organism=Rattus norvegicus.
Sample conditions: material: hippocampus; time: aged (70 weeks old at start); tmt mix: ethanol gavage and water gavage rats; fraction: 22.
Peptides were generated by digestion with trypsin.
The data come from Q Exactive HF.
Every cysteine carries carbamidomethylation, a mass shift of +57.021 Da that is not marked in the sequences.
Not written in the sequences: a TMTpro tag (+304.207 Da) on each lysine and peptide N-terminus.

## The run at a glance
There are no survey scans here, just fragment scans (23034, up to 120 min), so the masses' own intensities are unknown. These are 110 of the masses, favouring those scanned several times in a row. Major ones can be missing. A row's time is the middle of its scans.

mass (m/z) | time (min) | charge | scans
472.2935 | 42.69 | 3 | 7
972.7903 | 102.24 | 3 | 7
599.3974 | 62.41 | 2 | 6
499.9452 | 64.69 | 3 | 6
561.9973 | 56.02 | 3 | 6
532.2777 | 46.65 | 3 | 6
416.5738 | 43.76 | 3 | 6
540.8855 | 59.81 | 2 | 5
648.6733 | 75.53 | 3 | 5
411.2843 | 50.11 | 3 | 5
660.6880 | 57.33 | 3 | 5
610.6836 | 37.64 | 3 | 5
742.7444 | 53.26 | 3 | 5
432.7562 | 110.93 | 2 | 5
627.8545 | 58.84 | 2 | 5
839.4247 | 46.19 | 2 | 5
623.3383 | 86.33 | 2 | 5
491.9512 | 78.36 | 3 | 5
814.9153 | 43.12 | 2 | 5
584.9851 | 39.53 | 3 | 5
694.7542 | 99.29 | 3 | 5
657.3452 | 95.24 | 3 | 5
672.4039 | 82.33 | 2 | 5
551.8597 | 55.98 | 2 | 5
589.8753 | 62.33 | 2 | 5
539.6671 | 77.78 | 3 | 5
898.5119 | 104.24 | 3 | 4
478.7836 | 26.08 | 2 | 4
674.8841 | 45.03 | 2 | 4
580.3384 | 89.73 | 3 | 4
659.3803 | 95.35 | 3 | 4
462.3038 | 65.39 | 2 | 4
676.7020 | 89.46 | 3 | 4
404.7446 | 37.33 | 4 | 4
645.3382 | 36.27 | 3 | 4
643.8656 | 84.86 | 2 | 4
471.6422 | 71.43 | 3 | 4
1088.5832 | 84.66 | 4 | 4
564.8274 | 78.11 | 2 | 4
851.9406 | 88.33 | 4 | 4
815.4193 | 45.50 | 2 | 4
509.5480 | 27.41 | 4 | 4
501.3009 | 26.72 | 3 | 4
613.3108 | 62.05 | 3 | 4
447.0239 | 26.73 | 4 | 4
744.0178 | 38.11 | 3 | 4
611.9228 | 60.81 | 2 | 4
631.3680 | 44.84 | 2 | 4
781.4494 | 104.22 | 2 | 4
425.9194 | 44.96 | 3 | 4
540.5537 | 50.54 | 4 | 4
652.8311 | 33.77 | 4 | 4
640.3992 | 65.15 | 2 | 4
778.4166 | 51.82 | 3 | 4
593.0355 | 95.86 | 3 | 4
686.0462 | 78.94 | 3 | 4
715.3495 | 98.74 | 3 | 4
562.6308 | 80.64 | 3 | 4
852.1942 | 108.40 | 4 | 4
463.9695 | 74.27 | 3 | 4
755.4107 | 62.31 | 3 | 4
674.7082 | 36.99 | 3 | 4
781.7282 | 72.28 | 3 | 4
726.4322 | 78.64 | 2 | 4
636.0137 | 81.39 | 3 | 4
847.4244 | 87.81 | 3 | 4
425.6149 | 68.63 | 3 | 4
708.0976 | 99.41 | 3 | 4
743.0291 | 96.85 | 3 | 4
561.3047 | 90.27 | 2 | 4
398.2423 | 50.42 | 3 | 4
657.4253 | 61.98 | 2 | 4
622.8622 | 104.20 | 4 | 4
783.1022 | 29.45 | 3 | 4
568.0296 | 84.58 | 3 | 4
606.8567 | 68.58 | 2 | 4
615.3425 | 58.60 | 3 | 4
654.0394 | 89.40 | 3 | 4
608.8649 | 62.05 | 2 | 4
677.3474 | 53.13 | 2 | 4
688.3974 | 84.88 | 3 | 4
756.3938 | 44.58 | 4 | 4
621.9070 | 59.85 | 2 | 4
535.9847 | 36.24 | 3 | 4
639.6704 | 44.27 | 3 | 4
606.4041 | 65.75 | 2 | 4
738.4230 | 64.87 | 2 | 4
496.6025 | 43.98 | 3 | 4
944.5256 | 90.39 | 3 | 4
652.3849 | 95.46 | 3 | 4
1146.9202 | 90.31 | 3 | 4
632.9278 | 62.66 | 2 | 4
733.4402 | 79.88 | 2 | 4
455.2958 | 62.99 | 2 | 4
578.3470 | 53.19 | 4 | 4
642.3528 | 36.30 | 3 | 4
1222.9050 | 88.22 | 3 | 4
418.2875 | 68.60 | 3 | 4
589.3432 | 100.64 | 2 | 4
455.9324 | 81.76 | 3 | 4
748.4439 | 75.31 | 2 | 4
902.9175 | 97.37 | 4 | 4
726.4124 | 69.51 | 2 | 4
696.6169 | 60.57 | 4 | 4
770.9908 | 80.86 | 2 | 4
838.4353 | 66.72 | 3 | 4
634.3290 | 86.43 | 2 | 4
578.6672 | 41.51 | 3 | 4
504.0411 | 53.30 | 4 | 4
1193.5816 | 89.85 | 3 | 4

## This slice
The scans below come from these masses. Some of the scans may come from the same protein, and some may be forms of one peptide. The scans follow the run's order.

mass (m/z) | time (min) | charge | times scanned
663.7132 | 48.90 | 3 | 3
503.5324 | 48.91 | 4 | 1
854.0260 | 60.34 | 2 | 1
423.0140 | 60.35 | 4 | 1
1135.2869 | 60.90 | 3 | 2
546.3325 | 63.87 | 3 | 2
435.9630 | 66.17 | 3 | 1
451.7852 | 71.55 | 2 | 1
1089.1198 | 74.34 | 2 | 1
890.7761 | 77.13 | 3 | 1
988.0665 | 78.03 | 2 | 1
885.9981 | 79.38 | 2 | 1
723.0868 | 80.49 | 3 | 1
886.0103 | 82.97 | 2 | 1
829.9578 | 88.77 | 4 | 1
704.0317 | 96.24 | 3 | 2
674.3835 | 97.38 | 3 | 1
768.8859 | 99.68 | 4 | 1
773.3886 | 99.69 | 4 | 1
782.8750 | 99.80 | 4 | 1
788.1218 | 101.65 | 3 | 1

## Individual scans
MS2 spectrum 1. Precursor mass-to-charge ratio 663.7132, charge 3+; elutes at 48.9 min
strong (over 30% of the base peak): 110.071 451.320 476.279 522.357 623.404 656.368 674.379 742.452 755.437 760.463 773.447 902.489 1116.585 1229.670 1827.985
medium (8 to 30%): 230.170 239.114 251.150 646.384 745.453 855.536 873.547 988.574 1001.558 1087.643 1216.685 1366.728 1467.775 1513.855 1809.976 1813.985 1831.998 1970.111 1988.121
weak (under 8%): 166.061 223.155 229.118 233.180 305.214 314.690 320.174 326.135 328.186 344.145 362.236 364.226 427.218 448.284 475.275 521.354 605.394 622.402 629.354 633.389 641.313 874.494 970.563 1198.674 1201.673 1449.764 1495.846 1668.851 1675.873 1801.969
Explained peaks: 110.071: imm H, 223.155: LH-CO internal, 229.118: VE internal, 239.114: HT internal, 251.150: LH internal, 305.214: cleaved tag, 326.135: EVD-H2O internal, 328.186: VEV internal, 344.145: EVD internal, 362.236: b1, 427.218: PTVE internal, 448.284: a2, 451.320: y1, 476.279: b2, 522.357: y2, 605.394: y3-H2O, 623.404: y3, 641.313: PTVEVD internal, 646.384: a4, 656.368: b4-H2O, 674.379: b4, 742.452: y4-H2O, 745.453: a5, 755.437: b5-H2O, 760.463: y4, 773.447: b5, 855.536: y5-H2O, 873.547: y5, 874.494: a6, 902.489: b6, 970.563: y6-H2O, 988.574: y6, 1001.558: b7, 1087.643: y7, 1116.585: b8, 1198.674: y8-H2O, 1201.673: a9, 1216.685: y8, 1229.670: b9, 1366.728: b10, 1449.764: b11-H2O, 1467.775: b11, 1495.846: y11-H2O, 1513.855: y11
Interpretation: GNPTVEVDLHTAK
Probability correct: 0.99
From: Gamma-enolase (Eno2, P07323) (or a close relative)

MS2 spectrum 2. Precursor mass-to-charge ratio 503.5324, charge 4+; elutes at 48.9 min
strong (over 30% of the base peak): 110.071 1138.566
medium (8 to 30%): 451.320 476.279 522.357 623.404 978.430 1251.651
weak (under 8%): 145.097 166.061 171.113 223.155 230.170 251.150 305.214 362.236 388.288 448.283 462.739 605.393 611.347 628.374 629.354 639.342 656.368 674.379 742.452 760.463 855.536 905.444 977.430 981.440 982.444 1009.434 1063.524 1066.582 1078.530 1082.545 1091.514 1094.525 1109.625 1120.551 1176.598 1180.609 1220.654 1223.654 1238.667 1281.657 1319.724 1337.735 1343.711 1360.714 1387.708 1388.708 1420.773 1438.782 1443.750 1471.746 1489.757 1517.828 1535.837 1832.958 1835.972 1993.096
Against scan 1, the neutral mass is about 21.98 Da heavier. Recurring here: that scan's b1, b2, b4, y1, y2, y3 and y4. Moved by the same mass: scan 1's b8 to 1138.566, b9 to 1251.651, b10 to 1388.708, b11 to 1489.757, y8 to 1238.667.
Explained peaks: 110.071: imm H, 223.155: LH-CO internal, 251.150: LH internal, 305.214: cleaved tag, 362.236: b1, 448.283: a2, 451.320: y1, 476.279: b2, 522.357: y2, 605.393: y3-H2O, 623.404: y3, 656.368: b4-H2O, 674.379: b4, 742.452: y4-H2O, 760.463: y4, 855.536: y5-H2O, 1120.551: b8-H2O, 1138.566: b8, 1220.654: y8-H2O, 1223.654: a9, 1238.667: y8, 1251.651: b9, 1319.724: y9-H2O, 1337.735: y9, 1360.714: a10, 1388.708: b10, 1420.773: y10-H2O, 1438.782: y10, 1471.746: b11-H2O, 1489.757: b11, 1517.828: y11-H2O, 1535.837: y11
Interpretation: GNPTVEVDLHTAK plus a sodium ion in place of a proton (+21.982 Da), site not determined
Probability correct: 0.90
From: Gamma-enolase (Eno2, P07323) (or a close relative)

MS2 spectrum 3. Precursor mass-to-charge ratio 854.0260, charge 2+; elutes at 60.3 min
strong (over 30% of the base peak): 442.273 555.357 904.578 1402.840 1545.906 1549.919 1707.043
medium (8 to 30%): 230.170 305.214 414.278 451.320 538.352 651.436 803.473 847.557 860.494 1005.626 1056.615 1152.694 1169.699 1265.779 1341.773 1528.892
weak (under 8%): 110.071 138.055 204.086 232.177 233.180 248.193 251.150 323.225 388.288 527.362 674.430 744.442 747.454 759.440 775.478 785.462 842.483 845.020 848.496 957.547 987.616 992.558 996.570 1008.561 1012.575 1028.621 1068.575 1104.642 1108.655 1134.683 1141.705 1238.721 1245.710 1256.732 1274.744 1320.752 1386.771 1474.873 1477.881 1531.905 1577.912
Explained peaks: 110.071: imm H, 305.214: cleaved tag, 414.278: a1, 442.273: b1, 451.320: y1, 527.362: a2, 538.352: y2, 555.357: b2, 651.436: y3, 674.430: a3, 775.478: a4, 785.462: b4-H2O, 803.473: b4, 842.483: b5-H2O, 845.020: precursor-H2O 2+, 847.557: y5, 860.494: b5, 904.578: y6, 957.547: b6, 987.616: y7-H2O, 1005.626: y7, 1028.621: a7, 1056.615: b7, 1134.683: y8-H2O, 1141.705: a8, 1152.694: y8, 1169.699: b8, 1238.721: b9-H2O, 1256.732: b9, 1265.779: y9, 1707.043: precursor
Interpretation: HLFTGPVLSK
Probability correct: 0.99
From: Fumarylacetoacetase (Fah, P25093)

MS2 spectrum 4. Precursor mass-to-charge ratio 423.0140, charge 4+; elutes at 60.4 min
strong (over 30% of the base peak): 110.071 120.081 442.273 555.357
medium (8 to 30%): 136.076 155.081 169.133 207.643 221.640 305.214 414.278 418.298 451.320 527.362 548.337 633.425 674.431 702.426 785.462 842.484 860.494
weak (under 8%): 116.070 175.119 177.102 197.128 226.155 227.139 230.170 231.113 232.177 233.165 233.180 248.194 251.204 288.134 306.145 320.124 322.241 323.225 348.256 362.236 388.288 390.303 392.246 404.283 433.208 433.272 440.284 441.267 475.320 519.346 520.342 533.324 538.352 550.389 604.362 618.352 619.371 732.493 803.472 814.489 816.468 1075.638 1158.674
Against scan 3, the neutral mass is about 18.01 Da lighter. The peaks in common include scan 3's b1, b2, b4, b5 and y1. Shifted by that mass: scan 3's y2 to 520.342, y3 to 633.425.
Explained peaks: 110.071: imm H, 120.081: imm F, 155.081: GP internal, 169.133: PV-CO internal, 197.128: PV internal, 221.640: b1 2+, 288.134: FTG-H2O internal, 305.214: cleaved tag, 306.145: FTG internal, 414.278: a1, 442.273: b1, 451.320: y1, 520.342: y2, 527.362: a2, 555.357: b2, 633.425: y3, 674.431: a3, 702.426: b3, 732.493: y4, 785.462: b4-H2O, 803.472: b4, 842.484: b5-H2O, 860.494: b5
Interpretation: HLFTGPVLS(-h2o)K
Probability correct: 0.85
From: Fumarylacetoacetase (Fah, P25093)

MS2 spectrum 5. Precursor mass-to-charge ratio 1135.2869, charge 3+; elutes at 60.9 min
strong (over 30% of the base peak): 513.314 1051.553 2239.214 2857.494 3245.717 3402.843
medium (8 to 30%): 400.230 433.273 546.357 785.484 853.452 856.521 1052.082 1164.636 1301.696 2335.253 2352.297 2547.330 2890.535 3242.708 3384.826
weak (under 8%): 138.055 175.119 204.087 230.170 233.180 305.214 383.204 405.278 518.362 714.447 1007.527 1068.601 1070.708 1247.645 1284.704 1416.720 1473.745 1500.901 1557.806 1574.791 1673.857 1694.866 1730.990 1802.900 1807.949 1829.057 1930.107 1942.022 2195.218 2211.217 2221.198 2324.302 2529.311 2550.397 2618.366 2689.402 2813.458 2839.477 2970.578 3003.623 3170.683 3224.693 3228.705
Explained peaks: 175.119: y1, 305.214: cleaved tag, 383.204: y3-NH3, 400.230: y3, 405.278: a1, 433.273: b1, 513.314: y4, 518.362: a2, 546.357: b2, 714.447: b4, 785.484: b5, 853.452: y7, 856.521: b6, 1051.553: y9, 1052.082: b15 2+, 1068.601: b8, 1164.636: y10, 1301.696: y11, 1416.720: y12, 1473.745: y13, 1500.901: b9, 1574.791: y14, 1673.857: y15, 1730.990: b11, 1802.900: y16
Interpretation: QLPAAAPDKTEVTGDHIPTPQDLPQR
Probability correct: 0.99
From: cAMP-regulated phosphoprotein 19 (Arpp19, Q712U5)

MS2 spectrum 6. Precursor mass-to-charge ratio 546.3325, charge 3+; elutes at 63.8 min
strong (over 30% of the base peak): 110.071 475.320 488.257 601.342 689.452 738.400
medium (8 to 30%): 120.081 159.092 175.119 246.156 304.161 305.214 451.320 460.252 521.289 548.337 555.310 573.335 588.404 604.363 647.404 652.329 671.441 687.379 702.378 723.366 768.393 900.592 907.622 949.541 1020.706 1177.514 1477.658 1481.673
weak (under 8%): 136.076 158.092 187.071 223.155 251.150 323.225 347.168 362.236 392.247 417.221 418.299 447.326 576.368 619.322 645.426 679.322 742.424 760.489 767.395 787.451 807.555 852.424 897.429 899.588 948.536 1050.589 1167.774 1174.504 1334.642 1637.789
Explained peaks: 110.071: imm H, 158.092: y1-NH3, 175.119: y1, 223.155: LH-CO internal, 251.150: LH internal, 305.214: cleaved tag, 362.236: b1, 417.221: y4, 447.326: a2, 475.320: b2, 488.257: y5, 588.404: b3, 601.342: y6, 671.441: b4-H2O, 689.452: b4, 738.400: y7, 899.588: b6, 948.536: y9
Interpretation: GLLTPLHLAAGNR
Probability correct: 0.99
From: Ankrd49 protein (Ankrd49, B1WC29)

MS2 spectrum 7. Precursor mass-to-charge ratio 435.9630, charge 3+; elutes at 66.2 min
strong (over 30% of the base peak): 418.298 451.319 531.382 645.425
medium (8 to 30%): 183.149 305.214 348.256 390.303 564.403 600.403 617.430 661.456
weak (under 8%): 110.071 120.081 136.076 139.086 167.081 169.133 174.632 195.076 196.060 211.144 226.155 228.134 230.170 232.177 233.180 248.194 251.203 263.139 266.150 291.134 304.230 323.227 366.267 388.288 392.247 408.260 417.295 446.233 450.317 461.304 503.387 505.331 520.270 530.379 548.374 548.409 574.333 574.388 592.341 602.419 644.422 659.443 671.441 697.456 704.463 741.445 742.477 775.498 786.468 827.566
Explained peaks: 305.214: cleaved tag, 390.303: a1, 418.298: b1, 451.319: y1, 503.387: a2, 531.382: b2, 602.419: b3, 704.463: y4, 775.498: y5
Interpretation: ILAPGVK
Probability correct: 0.35
From: Mitotic spindle positioning (Misp, A0A8I6GB45), if the peptide is right

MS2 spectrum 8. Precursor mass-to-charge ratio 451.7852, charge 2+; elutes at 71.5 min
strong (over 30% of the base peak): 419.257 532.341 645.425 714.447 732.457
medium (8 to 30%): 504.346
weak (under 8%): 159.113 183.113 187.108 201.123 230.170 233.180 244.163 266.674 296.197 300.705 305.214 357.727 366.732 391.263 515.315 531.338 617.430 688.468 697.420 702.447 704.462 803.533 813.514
Explained peaks: -
Interpretation: no peptide assigned

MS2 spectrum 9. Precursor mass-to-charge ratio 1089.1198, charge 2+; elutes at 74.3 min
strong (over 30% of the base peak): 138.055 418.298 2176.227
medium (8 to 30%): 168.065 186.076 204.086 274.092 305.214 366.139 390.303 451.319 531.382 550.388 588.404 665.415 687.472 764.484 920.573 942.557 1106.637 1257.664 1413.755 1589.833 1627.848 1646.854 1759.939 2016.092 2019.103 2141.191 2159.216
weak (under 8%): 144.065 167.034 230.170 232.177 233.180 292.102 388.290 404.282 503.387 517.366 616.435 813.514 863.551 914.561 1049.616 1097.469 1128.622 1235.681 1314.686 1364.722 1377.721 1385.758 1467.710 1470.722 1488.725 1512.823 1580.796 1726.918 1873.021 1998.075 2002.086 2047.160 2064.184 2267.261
Explained peaks: 305.214: cleaved tag, 390.303: a1, 418.298: b1, 451.319: y1, 503.387: a2, 531.382: b2, 550.388: y2, 588.404: b3, 665.415: y3, 764.484: y4, 813.514: b5, 863.551: y5, 914.561: a6, 920.573: y6, 942.557: b6, 1049.616: y7, 1106.637: y8, 1128.622: b8, 1235.681: y9, 1257.664: b9, 1314.686: b10, 1364.722: y10, 1385.758: a11, 1413.755: b11, 1512.823: b12, 1589.833: y12, 1627.848: b13, 1646.854: y13, 1726.918: b14, 1759.939: y14
Interpretation: LLGPQEEGEGVVDVK
Probability correct: 0.99
From: Peroxisomal membrane protein PEX14 (Pex14, Q642G4)

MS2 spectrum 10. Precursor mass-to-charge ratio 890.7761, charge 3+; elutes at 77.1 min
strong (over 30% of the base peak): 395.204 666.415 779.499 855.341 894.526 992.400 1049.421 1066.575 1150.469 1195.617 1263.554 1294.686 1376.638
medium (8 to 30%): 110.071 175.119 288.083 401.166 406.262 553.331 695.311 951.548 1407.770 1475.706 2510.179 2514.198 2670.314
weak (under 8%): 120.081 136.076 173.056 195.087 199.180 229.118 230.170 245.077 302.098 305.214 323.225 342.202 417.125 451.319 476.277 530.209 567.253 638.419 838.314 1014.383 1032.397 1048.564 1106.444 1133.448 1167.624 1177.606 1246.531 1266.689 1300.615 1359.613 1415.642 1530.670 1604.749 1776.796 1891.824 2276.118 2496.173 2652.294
Explained peaks: 110.071: imm H, 120.081: imm F, 136.076: imm Y, 173.056: DG internal, 175.119: y1, 195.087: GH internal, 229.118: LD internal, 245.077: DE internal, 288.083: DGD internal, 302.098: GDE internal, 305.214: cleaved tag, 342.202: LLD internal, 395.204: y3, 401.166: LDGD internal, 406.262: b1, 417.125: DGDE internal, 553.331: b2, 567.253: y5, 638.419: a3, 666.415: b3, 695.311: y6, 779.499: b4, 838.314: y7-NH3, 855.341: y7, 894.526: b5, 951.548: b6, 992.400: y8, 1032.397: y9-NH3, 1048.564: b7-H2O, 1049.421: y9, 1066.575: b7, 1133.448: y10-NH3, 1150.469: y10, 1167.624: a8, 1177.606: b8-H2O, 1195.617: b8, 1246.531: y11-NH3, 1263.554: y11, 1266.689: a9, 1294.686: b9, 1359.613: y12-NH3, 1376.638: y12, 1407.770: b10, 1475.706: y13, 1604.749: y14, 1776.796: y16, 1891.824: y17, 2276.118: b18, 2670.314: precursor
Interpretation: TFLLDGDEVIITGHCQGDGYR
Probability correct: 0.99
From: Fumarylacetoacetase (Fah, P25093)

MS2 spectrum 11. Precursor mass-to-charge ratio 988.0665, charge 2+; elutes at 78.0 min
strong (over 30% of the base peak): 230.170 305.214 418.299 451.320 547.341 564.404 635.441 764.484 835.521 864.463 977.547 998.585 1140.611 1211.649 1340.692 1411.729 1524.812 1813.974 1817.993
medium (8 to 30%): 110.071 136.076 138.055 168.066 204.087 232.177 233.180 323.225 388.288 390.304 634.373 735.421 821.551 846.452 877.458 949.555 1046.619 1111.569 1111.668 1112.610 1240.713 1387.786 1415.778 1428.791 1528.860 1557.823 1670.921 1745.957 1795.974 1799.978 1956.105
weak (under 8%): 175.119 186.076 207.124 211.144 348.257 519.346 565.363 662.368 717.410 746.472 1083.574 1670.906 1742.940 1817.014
Explained peaks: 136.076: imm Y, 305.214: cleaved tag, 390.304: a1, 418.299: b1, 451.320: y1, 519.346: a2, 547.341: b2, 564.404: y2, 634.373: b3, 635.441: y3, 717.410: b4-H2O, 735.421: b4, 746.472: y4-H2O, 764.484: y4, 835.521: y5, 846.452: b5-H2O, 864.463: b5, 949.555: a6, 977.547: b6, 998.585: y6, 1111.668: y7, 1112.610: a7, 1140.611: b7, 1211.649: b8, 1240.713: y8, 1340.692: b9, 1411.729: b10, 1428.791: y10, 1524.812: b11, 1557.823: y11
Interpretation: LESTELYAEAIK
Probability correct: 0.99
From: Large ribosomal subunit protein mL40 (Mrpl40, P83565)

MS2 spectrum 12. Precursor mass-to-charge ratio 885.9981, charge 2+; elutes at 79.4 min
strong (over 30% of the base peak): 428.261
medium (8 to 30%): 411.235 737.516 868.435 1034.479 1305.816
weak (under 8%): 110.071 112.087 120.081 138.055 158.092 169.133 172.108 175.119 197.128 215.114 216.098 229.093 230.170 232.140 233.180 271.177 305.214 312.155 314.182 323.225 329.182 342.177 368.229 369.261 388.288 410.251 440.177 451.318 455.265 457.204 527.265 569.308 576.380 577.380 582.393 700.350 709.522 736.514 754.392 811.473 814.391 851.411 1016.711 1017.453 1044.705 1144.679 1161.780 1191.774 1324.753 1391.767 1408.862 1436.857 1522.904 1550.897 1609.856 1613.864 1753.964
Explained peaks: 120.081: imm F, 305.214: cleaved tag, 455.265: PPLF internal, 569.308: PPLFN internal, 700.350: PPLFNM internal, 709.522: a1, 737.516: b1, 811.473: b9 2+, 1016.711: a4, 1017.453: y9-NH3, 1034.479: y9, 1044.705: b4, 1191.774: b5, 1305.816: b6, 1408.862: a7, 1436.857: b7, 1522.904: a8, 1550.897: b8
Interpretation: KPPLFNMNAM
Probability correct: 0.99
From: Serine/threonine-protein kinase TAO1 (Taok1, O88664) (or a close relative)

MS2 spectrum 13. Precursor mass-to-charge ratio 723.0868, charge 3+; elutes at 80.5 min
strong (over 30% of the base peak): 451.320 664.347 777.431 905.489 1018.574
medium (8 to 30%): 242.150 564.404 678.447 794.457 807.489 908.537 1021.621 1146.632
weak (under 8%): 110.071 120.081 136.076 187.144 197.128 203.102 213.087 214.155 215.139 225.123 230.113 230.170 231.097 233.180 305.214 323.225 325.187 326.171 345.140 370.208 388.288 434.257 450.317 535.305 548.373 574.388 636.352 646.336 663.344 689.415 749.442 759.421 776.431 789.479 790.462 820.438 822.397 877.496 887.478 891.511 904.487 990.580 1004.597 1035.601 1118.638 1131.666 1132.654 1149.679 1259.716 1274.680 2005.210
Explained peaks: 187.144: LT-CO internal, 197.128: LT-H2O internal, 203.102: TE-CO internal, 213.087: TE-H2O internal, 214.155: LQ-CO internal, 215.139: LT internal, 231.097: TE internal, 242.150: LQ internal, 305.214: cleaved tag, 345.140: TEN internal, 370.208: QLQ internal, 434.257: b1, 451.320: y1, 535.305: b2, 564.404: y2, 636.352: a3, 646.336: b3-H2O, 664.347: b3, 678.447: y3, 759.421: b4-H2O, 777.431: b4, 789.479: y4-H2O, 790.462: y4-NH3, 807.489: y4, 877.496: a5, 887.478: b5-H2O, 891.511: y5-NH3, 905.489: b5, 908.537: y5, 990.580: a6, 1004.597: y6-NH3, 1018.574: b6, 1021.621: y6, 1118.638: a7, 1131.666: y7-H2O, 1132.654: y7-NH3, 1146.632: b7, 1149.679: y7, 1259.716: b8
Interpretation: ETELQLQLTENLK
Probability correct: 0.99
From: peptidylprolyl isomerase (Fkbp15, A0A8I6A7U0)

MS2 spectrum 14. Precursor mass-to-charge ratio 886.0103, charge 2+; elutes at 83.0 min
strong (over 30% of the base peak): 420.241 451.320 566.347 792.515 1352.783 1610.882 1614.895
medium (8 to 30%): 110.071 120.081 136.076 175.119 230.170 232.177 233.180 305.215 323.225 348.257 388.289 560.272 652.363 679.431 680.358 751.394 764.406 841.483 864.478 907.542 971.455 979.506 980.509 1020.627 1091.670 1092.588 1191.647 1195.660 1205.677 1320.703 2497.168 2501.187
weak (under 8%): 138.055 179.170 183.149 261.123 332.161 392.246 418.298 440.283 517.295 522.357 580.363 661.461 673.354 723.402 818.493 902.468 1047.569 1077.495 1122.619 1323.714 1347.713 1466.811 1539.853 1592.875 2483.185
Explained peaks: 136.076: imm Y, 261.123: PY internal, 305.215: cleaved tag, 332.161: PYA internal, 392.246: a1, 420.241: b1, 451.320: y1, 517.295: b2, 560.272: PYALD internal, 566.347: y2, 652.363: a3, 673.354: PYALDL internal, 679.431: y3, 680.358: b3, 723.402: a4, 751.394: b4, 792.515: y4, 864.478: b5, 907.542: y5, 979.506: b6, 980.509: b6 iso1, 1020.627: y6, 1091.670: y7, 1092.588: b7, 1205.677: b8, 1320.703: b9
Interpretation: DPYALDLIDK
Probability correct: 0.99
From: Cyclin-dependent kinase 9 (Cdk9, Q641Z4)

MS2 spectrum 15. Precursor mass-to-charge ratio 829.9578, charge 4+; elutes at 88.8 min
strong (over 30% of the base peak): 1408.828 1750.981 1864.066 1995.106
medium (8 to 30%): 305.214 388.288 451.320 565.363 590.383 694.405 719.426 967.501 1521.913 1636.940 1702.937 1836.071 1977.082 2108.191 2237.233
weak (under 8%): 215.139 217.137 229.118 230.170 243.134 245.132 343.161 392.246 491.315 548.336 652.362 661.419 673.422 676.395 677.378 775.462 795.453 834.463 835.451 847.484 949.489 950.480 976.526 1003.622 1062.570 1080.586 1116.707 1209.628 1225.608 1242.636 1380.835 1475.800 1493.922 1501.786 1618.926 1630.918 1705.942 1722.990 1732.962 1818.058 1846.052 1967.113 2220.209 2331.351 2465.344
Explained peaks: 215.139: LE-CO internal, 217.137: LM-CO internal, 229.118: VE internal, 243.134: LE internal, 245.132: LM internal, 305.214: cleaved tag, 343.161: LDN internal, 392.246: b1, 451.320: y1, 491.315: b2, 548.336: y2-NH3, 565.363: y2, 590.383: b3, 661.419: KLD internal, 676.395: y3-H2O, 677.378: y3-NH3, 694.405: y3, 719.426: b4, 775.462: KLDN internal, 795.453: y4, 834.463: y5-H2O, 835.451: y5-NH3, 847.484: b5, 949.489: y6-H2O, 950.480: y6-NH3, 967.501: y6, 976.526: b6, 1062.570: y7-H2O, 1080.586: y7, 1209.628: y8, 1380.835: a7, 1408.828: b7, 1493.922: a8, 1521.913: b8, 1618.926: b9-H2O, 1636.940: b9, 1722.990: a10, 1732.962: b10-H2O, 1750.981: b10, 1836.071: a11, 1846.052: b11-H2O, 1864.066: b11, 1967.113: a12, 1977.082: b12-H2O, 1995.106: b12, 2108.191: b13, 2220.209: b14-NH3, 2237.233: b14, 2465.344: b16
Interpretation: SVVEQEKLDNLMLELDGTENK
Probability correct: 0.99
From: Gamma-enolase (Eno2, P07323)

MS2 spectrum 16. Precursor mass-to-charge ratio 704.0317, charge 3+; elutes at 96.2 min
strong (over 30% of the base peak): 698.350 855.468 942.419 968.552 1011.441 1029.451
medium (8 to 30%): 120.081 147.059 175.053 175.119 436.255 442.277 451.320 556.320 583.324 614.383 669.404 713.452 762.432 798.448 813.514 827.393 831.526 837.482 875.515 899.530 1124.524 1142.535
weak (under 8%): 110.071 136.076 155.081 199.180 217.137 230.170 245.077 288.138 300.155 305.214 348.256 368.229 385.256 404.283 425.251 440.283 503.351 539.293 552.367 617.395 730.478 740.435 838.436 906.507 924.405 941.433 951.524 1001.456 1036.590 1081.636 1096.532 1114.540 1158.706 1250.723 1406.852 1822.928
Explained peaks: 120.081: imm F, 155.081: GP internal, 175.119: y1, 245.077: DE internal, 300.155: LGE internal, 305.214: cleaved tag, 368.229: y3-NH3, 385.256: y3, 425.251: y4-NH3, 436.255: b1, 442.277: y4, 539.293: y5-NH3, 556.320: y5, 583.324: b2, 669.404: y6, 698.350: b3, 798.448: y7, 827.393: b4, 838.436: y8-NH3, 855.468: y8, 924.405: b5-H2O, 942.419: b5, 951.524: y9-NH3, 968.552: y9, 1001.456: a6, 1011.441: b6-H2O, 1029.451: b6, 1081.636: y10, 1114.540: a7, 1124.524: b7-H2O, 1142.535: b7
Interpretation: MFDEDSILGELNGPLR
Probability correct: 0.99
From: Potassium/sodium hyperpolarization-activated cyclic nucleotide-gated channel 2 (Hcn2, Q9JKA9)

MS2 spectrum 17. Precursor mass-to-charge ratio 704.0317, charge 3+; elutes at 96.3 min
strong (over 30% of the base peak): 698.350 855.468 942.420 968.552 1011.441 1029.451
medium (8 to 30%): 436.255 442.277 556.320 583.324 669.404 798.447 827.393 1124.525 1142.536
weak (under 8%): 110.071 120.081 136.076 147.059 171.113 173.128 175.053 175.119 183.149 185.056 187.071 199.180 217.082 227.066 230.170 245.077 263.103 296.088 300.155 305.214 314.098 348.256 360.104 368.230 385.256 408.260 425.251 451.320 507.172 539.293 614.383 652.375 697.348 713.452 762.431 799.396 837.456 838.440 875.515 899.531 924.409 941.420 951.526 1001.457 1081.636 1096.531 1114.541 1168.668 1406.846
Same precursor as scan 16 and at about the same time. Recurring here: scan 16's y3, y4, y5, y6, y7, y8, y9 and y10.
Explained peaks: 120.081: imm F, 171.113: LG internal, 175.119: y1, 187.071: GE internal, 217.082: DE-CO internal, 227.066: DE-H2O internal, 245.077: DE internal, 263.103: FD internal, 300.155: LGE internal, 305.214: cleaved tag, 360.104: DED internal, 368.230: y3-NH3, 385.256: y3, 408.260: a1, 425.251: y4-NH3, 436.255: b1, 442.277: y4, 507.172: FDED internal, 539.293: y5-NH3, 556.320: y5, 583.324: b2, 652.375: y6-NH3, 669.404: y6, 698.350: b3, 798.447: y7, 799.396: a4, 827.393: b4, 837.456: y8-H2O, 838.440: y8-NH3, 855.468: y8, 924.409: b5-H2O, 942.420: b5, 951.526: y9-NH3, 968.552: y9, 1001.457: a6, 1011.441: b6-H2O, 1029.451: b6, 1081.636: y10, 1114.541: a7, 1124.525: b7-H2O, 1142.536: b7, 1168.668: y11
Interpretation: MFDEDSILGELNGPLR
Probability correct: 0.99
From: Potassium/sodium hyperpolarization-activated cyclic nucleotide-gated channel 2 (Hcn2, Q9JKA9)

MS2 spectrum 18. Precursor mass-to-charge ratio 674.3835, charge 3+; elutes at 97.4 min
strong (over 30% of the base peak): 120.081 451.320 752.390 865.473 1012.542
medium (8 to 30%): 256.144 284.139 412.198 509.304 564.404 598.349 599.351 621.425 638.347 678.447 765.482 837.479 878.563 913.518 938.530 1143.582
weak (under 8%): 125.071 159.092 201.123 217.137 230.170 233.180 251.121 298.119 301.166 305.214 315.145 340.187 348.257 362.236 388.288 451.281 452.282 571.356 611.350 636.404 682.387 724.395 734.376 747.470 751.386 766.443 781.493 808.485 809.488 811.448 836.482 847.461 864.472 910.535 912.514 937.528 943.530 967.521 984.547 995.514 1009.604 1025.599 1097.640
Explained peaks: 120.081: imm F, 201.123: LS internal, 305.214: cleaved tag, 362.236: b1, 451.320: y1, 509.304: b2, 564.404: y2, 621.425: y3, 638.347: b3, 678.447: y4, 724.395: a4, 734.376: b4-H2O, 747.470: y5-H2O, 752.390: b4, 765.482: y5, 837.479: a5, 847.461: b5-H2O, 865.473: b5, 878.563: y6, 984.547: a6, 995.514: b6-NH3, 1009.604: y7, 1012.542: b6, 1143.582: b7
Interpretation: GFENLFMLSGGLK
Probability correct: 0.99
From: Centrosomal protein of 41 kDa (Cep41, Q4KM37)

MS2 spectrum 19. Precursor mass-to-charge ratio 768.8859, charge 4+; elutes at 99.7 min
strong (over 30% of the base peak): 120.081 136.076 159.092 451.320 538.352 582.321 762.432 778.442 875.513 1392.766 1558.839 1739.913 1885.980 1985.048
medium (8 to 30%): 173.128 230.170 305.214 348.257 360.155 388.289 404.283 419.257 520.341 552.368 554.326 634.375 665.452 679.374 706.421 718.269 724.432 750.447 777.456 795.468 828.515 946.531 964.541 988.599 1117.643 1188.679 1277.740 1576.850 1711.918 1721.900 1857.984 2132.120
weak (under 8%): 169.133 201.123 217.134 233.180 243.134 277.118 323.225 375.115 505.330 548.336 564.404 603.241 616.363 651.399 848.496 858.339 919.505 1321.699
Explained peaks: -
Interpretation: unassigned

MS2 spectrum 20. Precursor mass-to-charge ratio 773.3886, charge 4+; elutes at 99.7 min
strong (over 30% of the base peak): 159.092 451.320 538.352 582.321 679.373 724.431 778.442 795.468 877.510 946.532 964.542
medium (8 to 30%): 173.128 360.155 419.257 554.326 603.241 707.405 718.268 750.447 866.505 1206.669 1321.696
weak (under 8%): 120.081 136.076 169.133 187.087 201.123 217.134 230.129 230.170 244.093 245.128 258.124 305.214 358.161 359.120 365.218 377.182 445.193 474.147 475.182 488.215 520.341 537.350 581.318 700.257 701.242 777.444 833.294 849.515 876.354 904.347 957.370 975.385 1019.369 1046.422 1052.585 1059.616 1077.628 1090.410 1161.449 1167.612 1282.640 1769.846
Explained peaks: 120.081: imm F, 136.076: imm Y, 159.092: imm W, 173.128: SI-CO internal, 201.123: SI internal, 217.134: PF-CO internal, 230.129: WA-CO internal, 244.093: DQ internal, 245.128: PF internal, 258.124: WA internal, 305.214: cleaved tag, 358.161: IED internal, 359.120: DQD internal, 360.155: DPF internal, 419.257: b1, 445.193: SIED internal, 451.320: y1, 474.147: DQDD internal, 475.182: DPFD internal, 488.215: PFDQ internal, 520.341: y2-H2O, 538.352: y2, 554.326: a2, 582.321: b2, 603.241: PFDQD internal, 679.373: b3, 707.405: y3-NH3, 718.268: PFDQDD internal, 724.431: y3, 750.447: a4, 778.442: b4, 795.468: y4, 849.515: a5, 866.505: y5, 877.510: b5, 946.532: b6-H2O, 964.542: b6, 1052.585: y6, 1059.616: b7-H2O, 1077.628: b7, 1167.612: y7, 1206.669: b8, 1282.640: y8, 1321.696: b9, 1769.846: y12
Interpretation: NYPVVSIEDPFDQDDWAAWSK
Probability correct: 0.99
From: Gamma-enolase (Eno2, P07323)

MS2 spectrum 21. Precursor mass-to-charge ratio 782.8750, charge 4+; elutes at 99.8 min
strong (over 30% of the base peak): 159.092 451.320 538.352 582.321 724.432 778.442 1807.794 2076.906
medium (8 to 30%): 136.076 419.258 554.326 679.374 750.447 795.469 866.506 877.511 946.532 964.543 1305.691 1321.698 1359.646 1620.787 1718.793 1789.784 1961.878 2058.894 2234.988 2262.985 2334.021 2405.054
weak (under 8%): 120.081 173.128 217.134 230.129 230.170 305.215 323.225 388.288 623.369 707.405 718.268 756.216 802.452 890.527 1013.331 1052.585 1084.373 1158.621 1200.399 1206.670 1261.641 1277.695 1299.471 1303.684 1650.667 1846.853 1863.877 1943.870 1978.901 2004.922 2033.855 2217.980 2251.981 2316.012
Compared with scan 20, the neutral mass is about 37.95 Da heavier. Recurring here: that scan's b8, b9, y1, y2, y3, y4, y5 and y6. Moved by the same mass: that scan's y12 to 1807.794.
Explained peaks: 120.081: imm F, 136.076: imm Y, 159.092: imm W, 305.215: cleaved tag, 419.258: b1, 451.320: y1, 538.352: y2, 554.326: a2, 582.321: b2, 679.374: b3, 707.405: y3-NH3, 724.432: y3, 750.447: a4, 756.216: PFD(ca)QDD internal, 778.442: b4, 795.469: y4, 866.506: y5, 877.511: b5, 946.532: b6-H2O, 964.543: b6, 1052.585: y6, 1206.670: b8, 1303.684: b9-H2O, 1321.698: b9, 1718.793: b12, 1789.784: y12-H2O, 1807.794: y12, 1846.853: b13, 1943.870: b14-H2O, 1961.878: b14, 2033.855: y14-H2O, 2058.894: b15-H2O, 2076.906: b15, 2234.988: a16, 2251.981: y16, 2262.985: b16, 2316.012: b17-H2O, 2334.021: b17, 2405.054: b18
Interpretation: NYPVVSIEDPFDQDDWAAWSK with a calcium ion in place of two protons (+37.947 Da); the site is not settled
Probability correct: 0.90
From: Gamma-enolase (Eno2, P07323)

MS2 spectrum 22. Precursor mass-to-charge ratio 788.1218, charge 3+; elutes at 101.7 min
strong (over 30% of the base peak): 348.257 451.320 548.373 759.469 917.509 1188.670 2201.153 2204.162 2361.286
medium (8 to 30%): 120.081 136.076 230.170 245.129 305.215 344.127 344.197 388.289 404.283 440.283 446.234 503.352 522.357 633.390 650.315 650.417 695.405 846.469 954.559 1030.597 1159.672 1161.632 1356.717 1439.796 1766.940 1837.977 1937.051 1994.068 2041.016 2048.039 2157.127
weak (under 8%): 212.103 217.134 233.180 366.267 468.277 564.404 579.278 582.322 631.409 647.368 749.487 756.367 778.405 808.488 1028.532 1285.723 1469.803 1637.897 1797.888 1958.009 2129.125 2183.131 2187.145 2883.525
Explained peaks: 120.081: imm F, 305.215: cleaved tag, 344.127: PMD internal, 344.197: PFV internal, 404.283: b1, 451.320: y1, 503.352: b2, 548.373: y2, 759.469: y4, 846.469: b5, 917.509: b6, 1030.597: b7, 1161.632: b8
Interpretation: VVPMDALMPFVVPNPK
Probability correct: 0.99
From: Fumarylacetoacetase (Fah, P25093)

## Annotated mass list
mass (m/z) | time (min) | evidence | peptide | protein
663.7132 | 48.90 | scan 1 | GNPTVEVDLHTAK | Eno2 (or a close relative)
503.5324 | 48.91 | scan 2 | GNPTVEVDLHTAK with a sodium ion in place of a proton (+21.982 Da) (unlocalised) | Eno2 (or a close relative)
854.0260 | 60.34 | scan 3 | HLFTGPVLSK | Fah
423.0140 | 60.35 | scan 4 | HLFTGPVLS(-h2o)K | Fah
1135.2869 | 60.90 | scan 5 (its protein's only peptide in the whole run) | QLPAAAPDKTEVTGDHIPTPQDLPQR | Arpp19 (rests on one peptide)
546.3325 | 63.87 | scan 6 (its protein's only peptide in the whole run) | GLLTPLHLAAGNR | Ankrd49 (rests on one peptide)
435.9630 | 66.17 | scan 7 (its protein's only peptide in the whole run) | ILAPGVK (only a guess) | Misp, if the peptide is right (rests on one peptide)
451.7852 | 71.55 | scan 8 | unknown | -
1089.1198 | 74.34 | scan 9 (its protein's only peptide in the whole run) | LLGPQEEGEGVVDVK | Pex14 (rests on one peptide)
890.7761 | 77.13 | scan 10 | TFLLDGDEVIITGHCQGDGYR | Fah
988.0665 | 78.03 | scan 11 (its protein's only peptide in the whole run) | LESTELYAEAIK | Mrpl40 (rests on one peptide)
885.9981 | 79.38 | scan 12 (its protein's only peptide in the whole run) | KPPLFNMNAM | Taok1 (or a close relative) (rests on one peptide)
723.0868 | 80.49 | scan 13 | ETELQLQLTENLK | Fkbp15
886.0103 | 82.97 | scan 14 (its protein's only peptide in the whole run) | DPYALDLIDK | Cdk9 (rests on one peptide)
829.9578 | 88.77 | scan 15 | SVVEQEKLDNLMLELDGTENK | Eno2
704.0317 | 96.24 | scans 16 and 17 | MFDEDSILGELNGPLR | Hcn2
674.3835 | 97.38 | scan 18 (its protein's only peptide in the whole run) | GFENLFMLSGGLK | Cep41 (rests on one peptide)
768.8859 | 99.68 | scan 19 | unknown | -
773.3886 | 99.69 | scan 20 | NYPVVSIEDPFDQDDWAAWSK | Eno2
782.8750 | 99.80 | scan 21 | NYPVVSIEDPFDQDDWAAWSK with a calcium ion in place of two protons (+37.947 Da); the site is not settled | Eno2
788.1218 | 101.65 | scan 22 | VVPMDALMPFVVPNPK | Fah

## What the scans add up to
- Scans 1, 2, 15, 20 and 21: 3 peptides of Gamma-enolase (Eno2, P07323). These scans cover residues 16-28, 83-103 and 286-306 of its 434 residues. 1 of the peptides could also come from a close relative.
- Scans 3, 4, 10 and 22: 3 peptides of Fumarylacetoacetase (Fah, P25093). These scans cover residues 48-57, 263-278 and 382-402 of its 419 residues.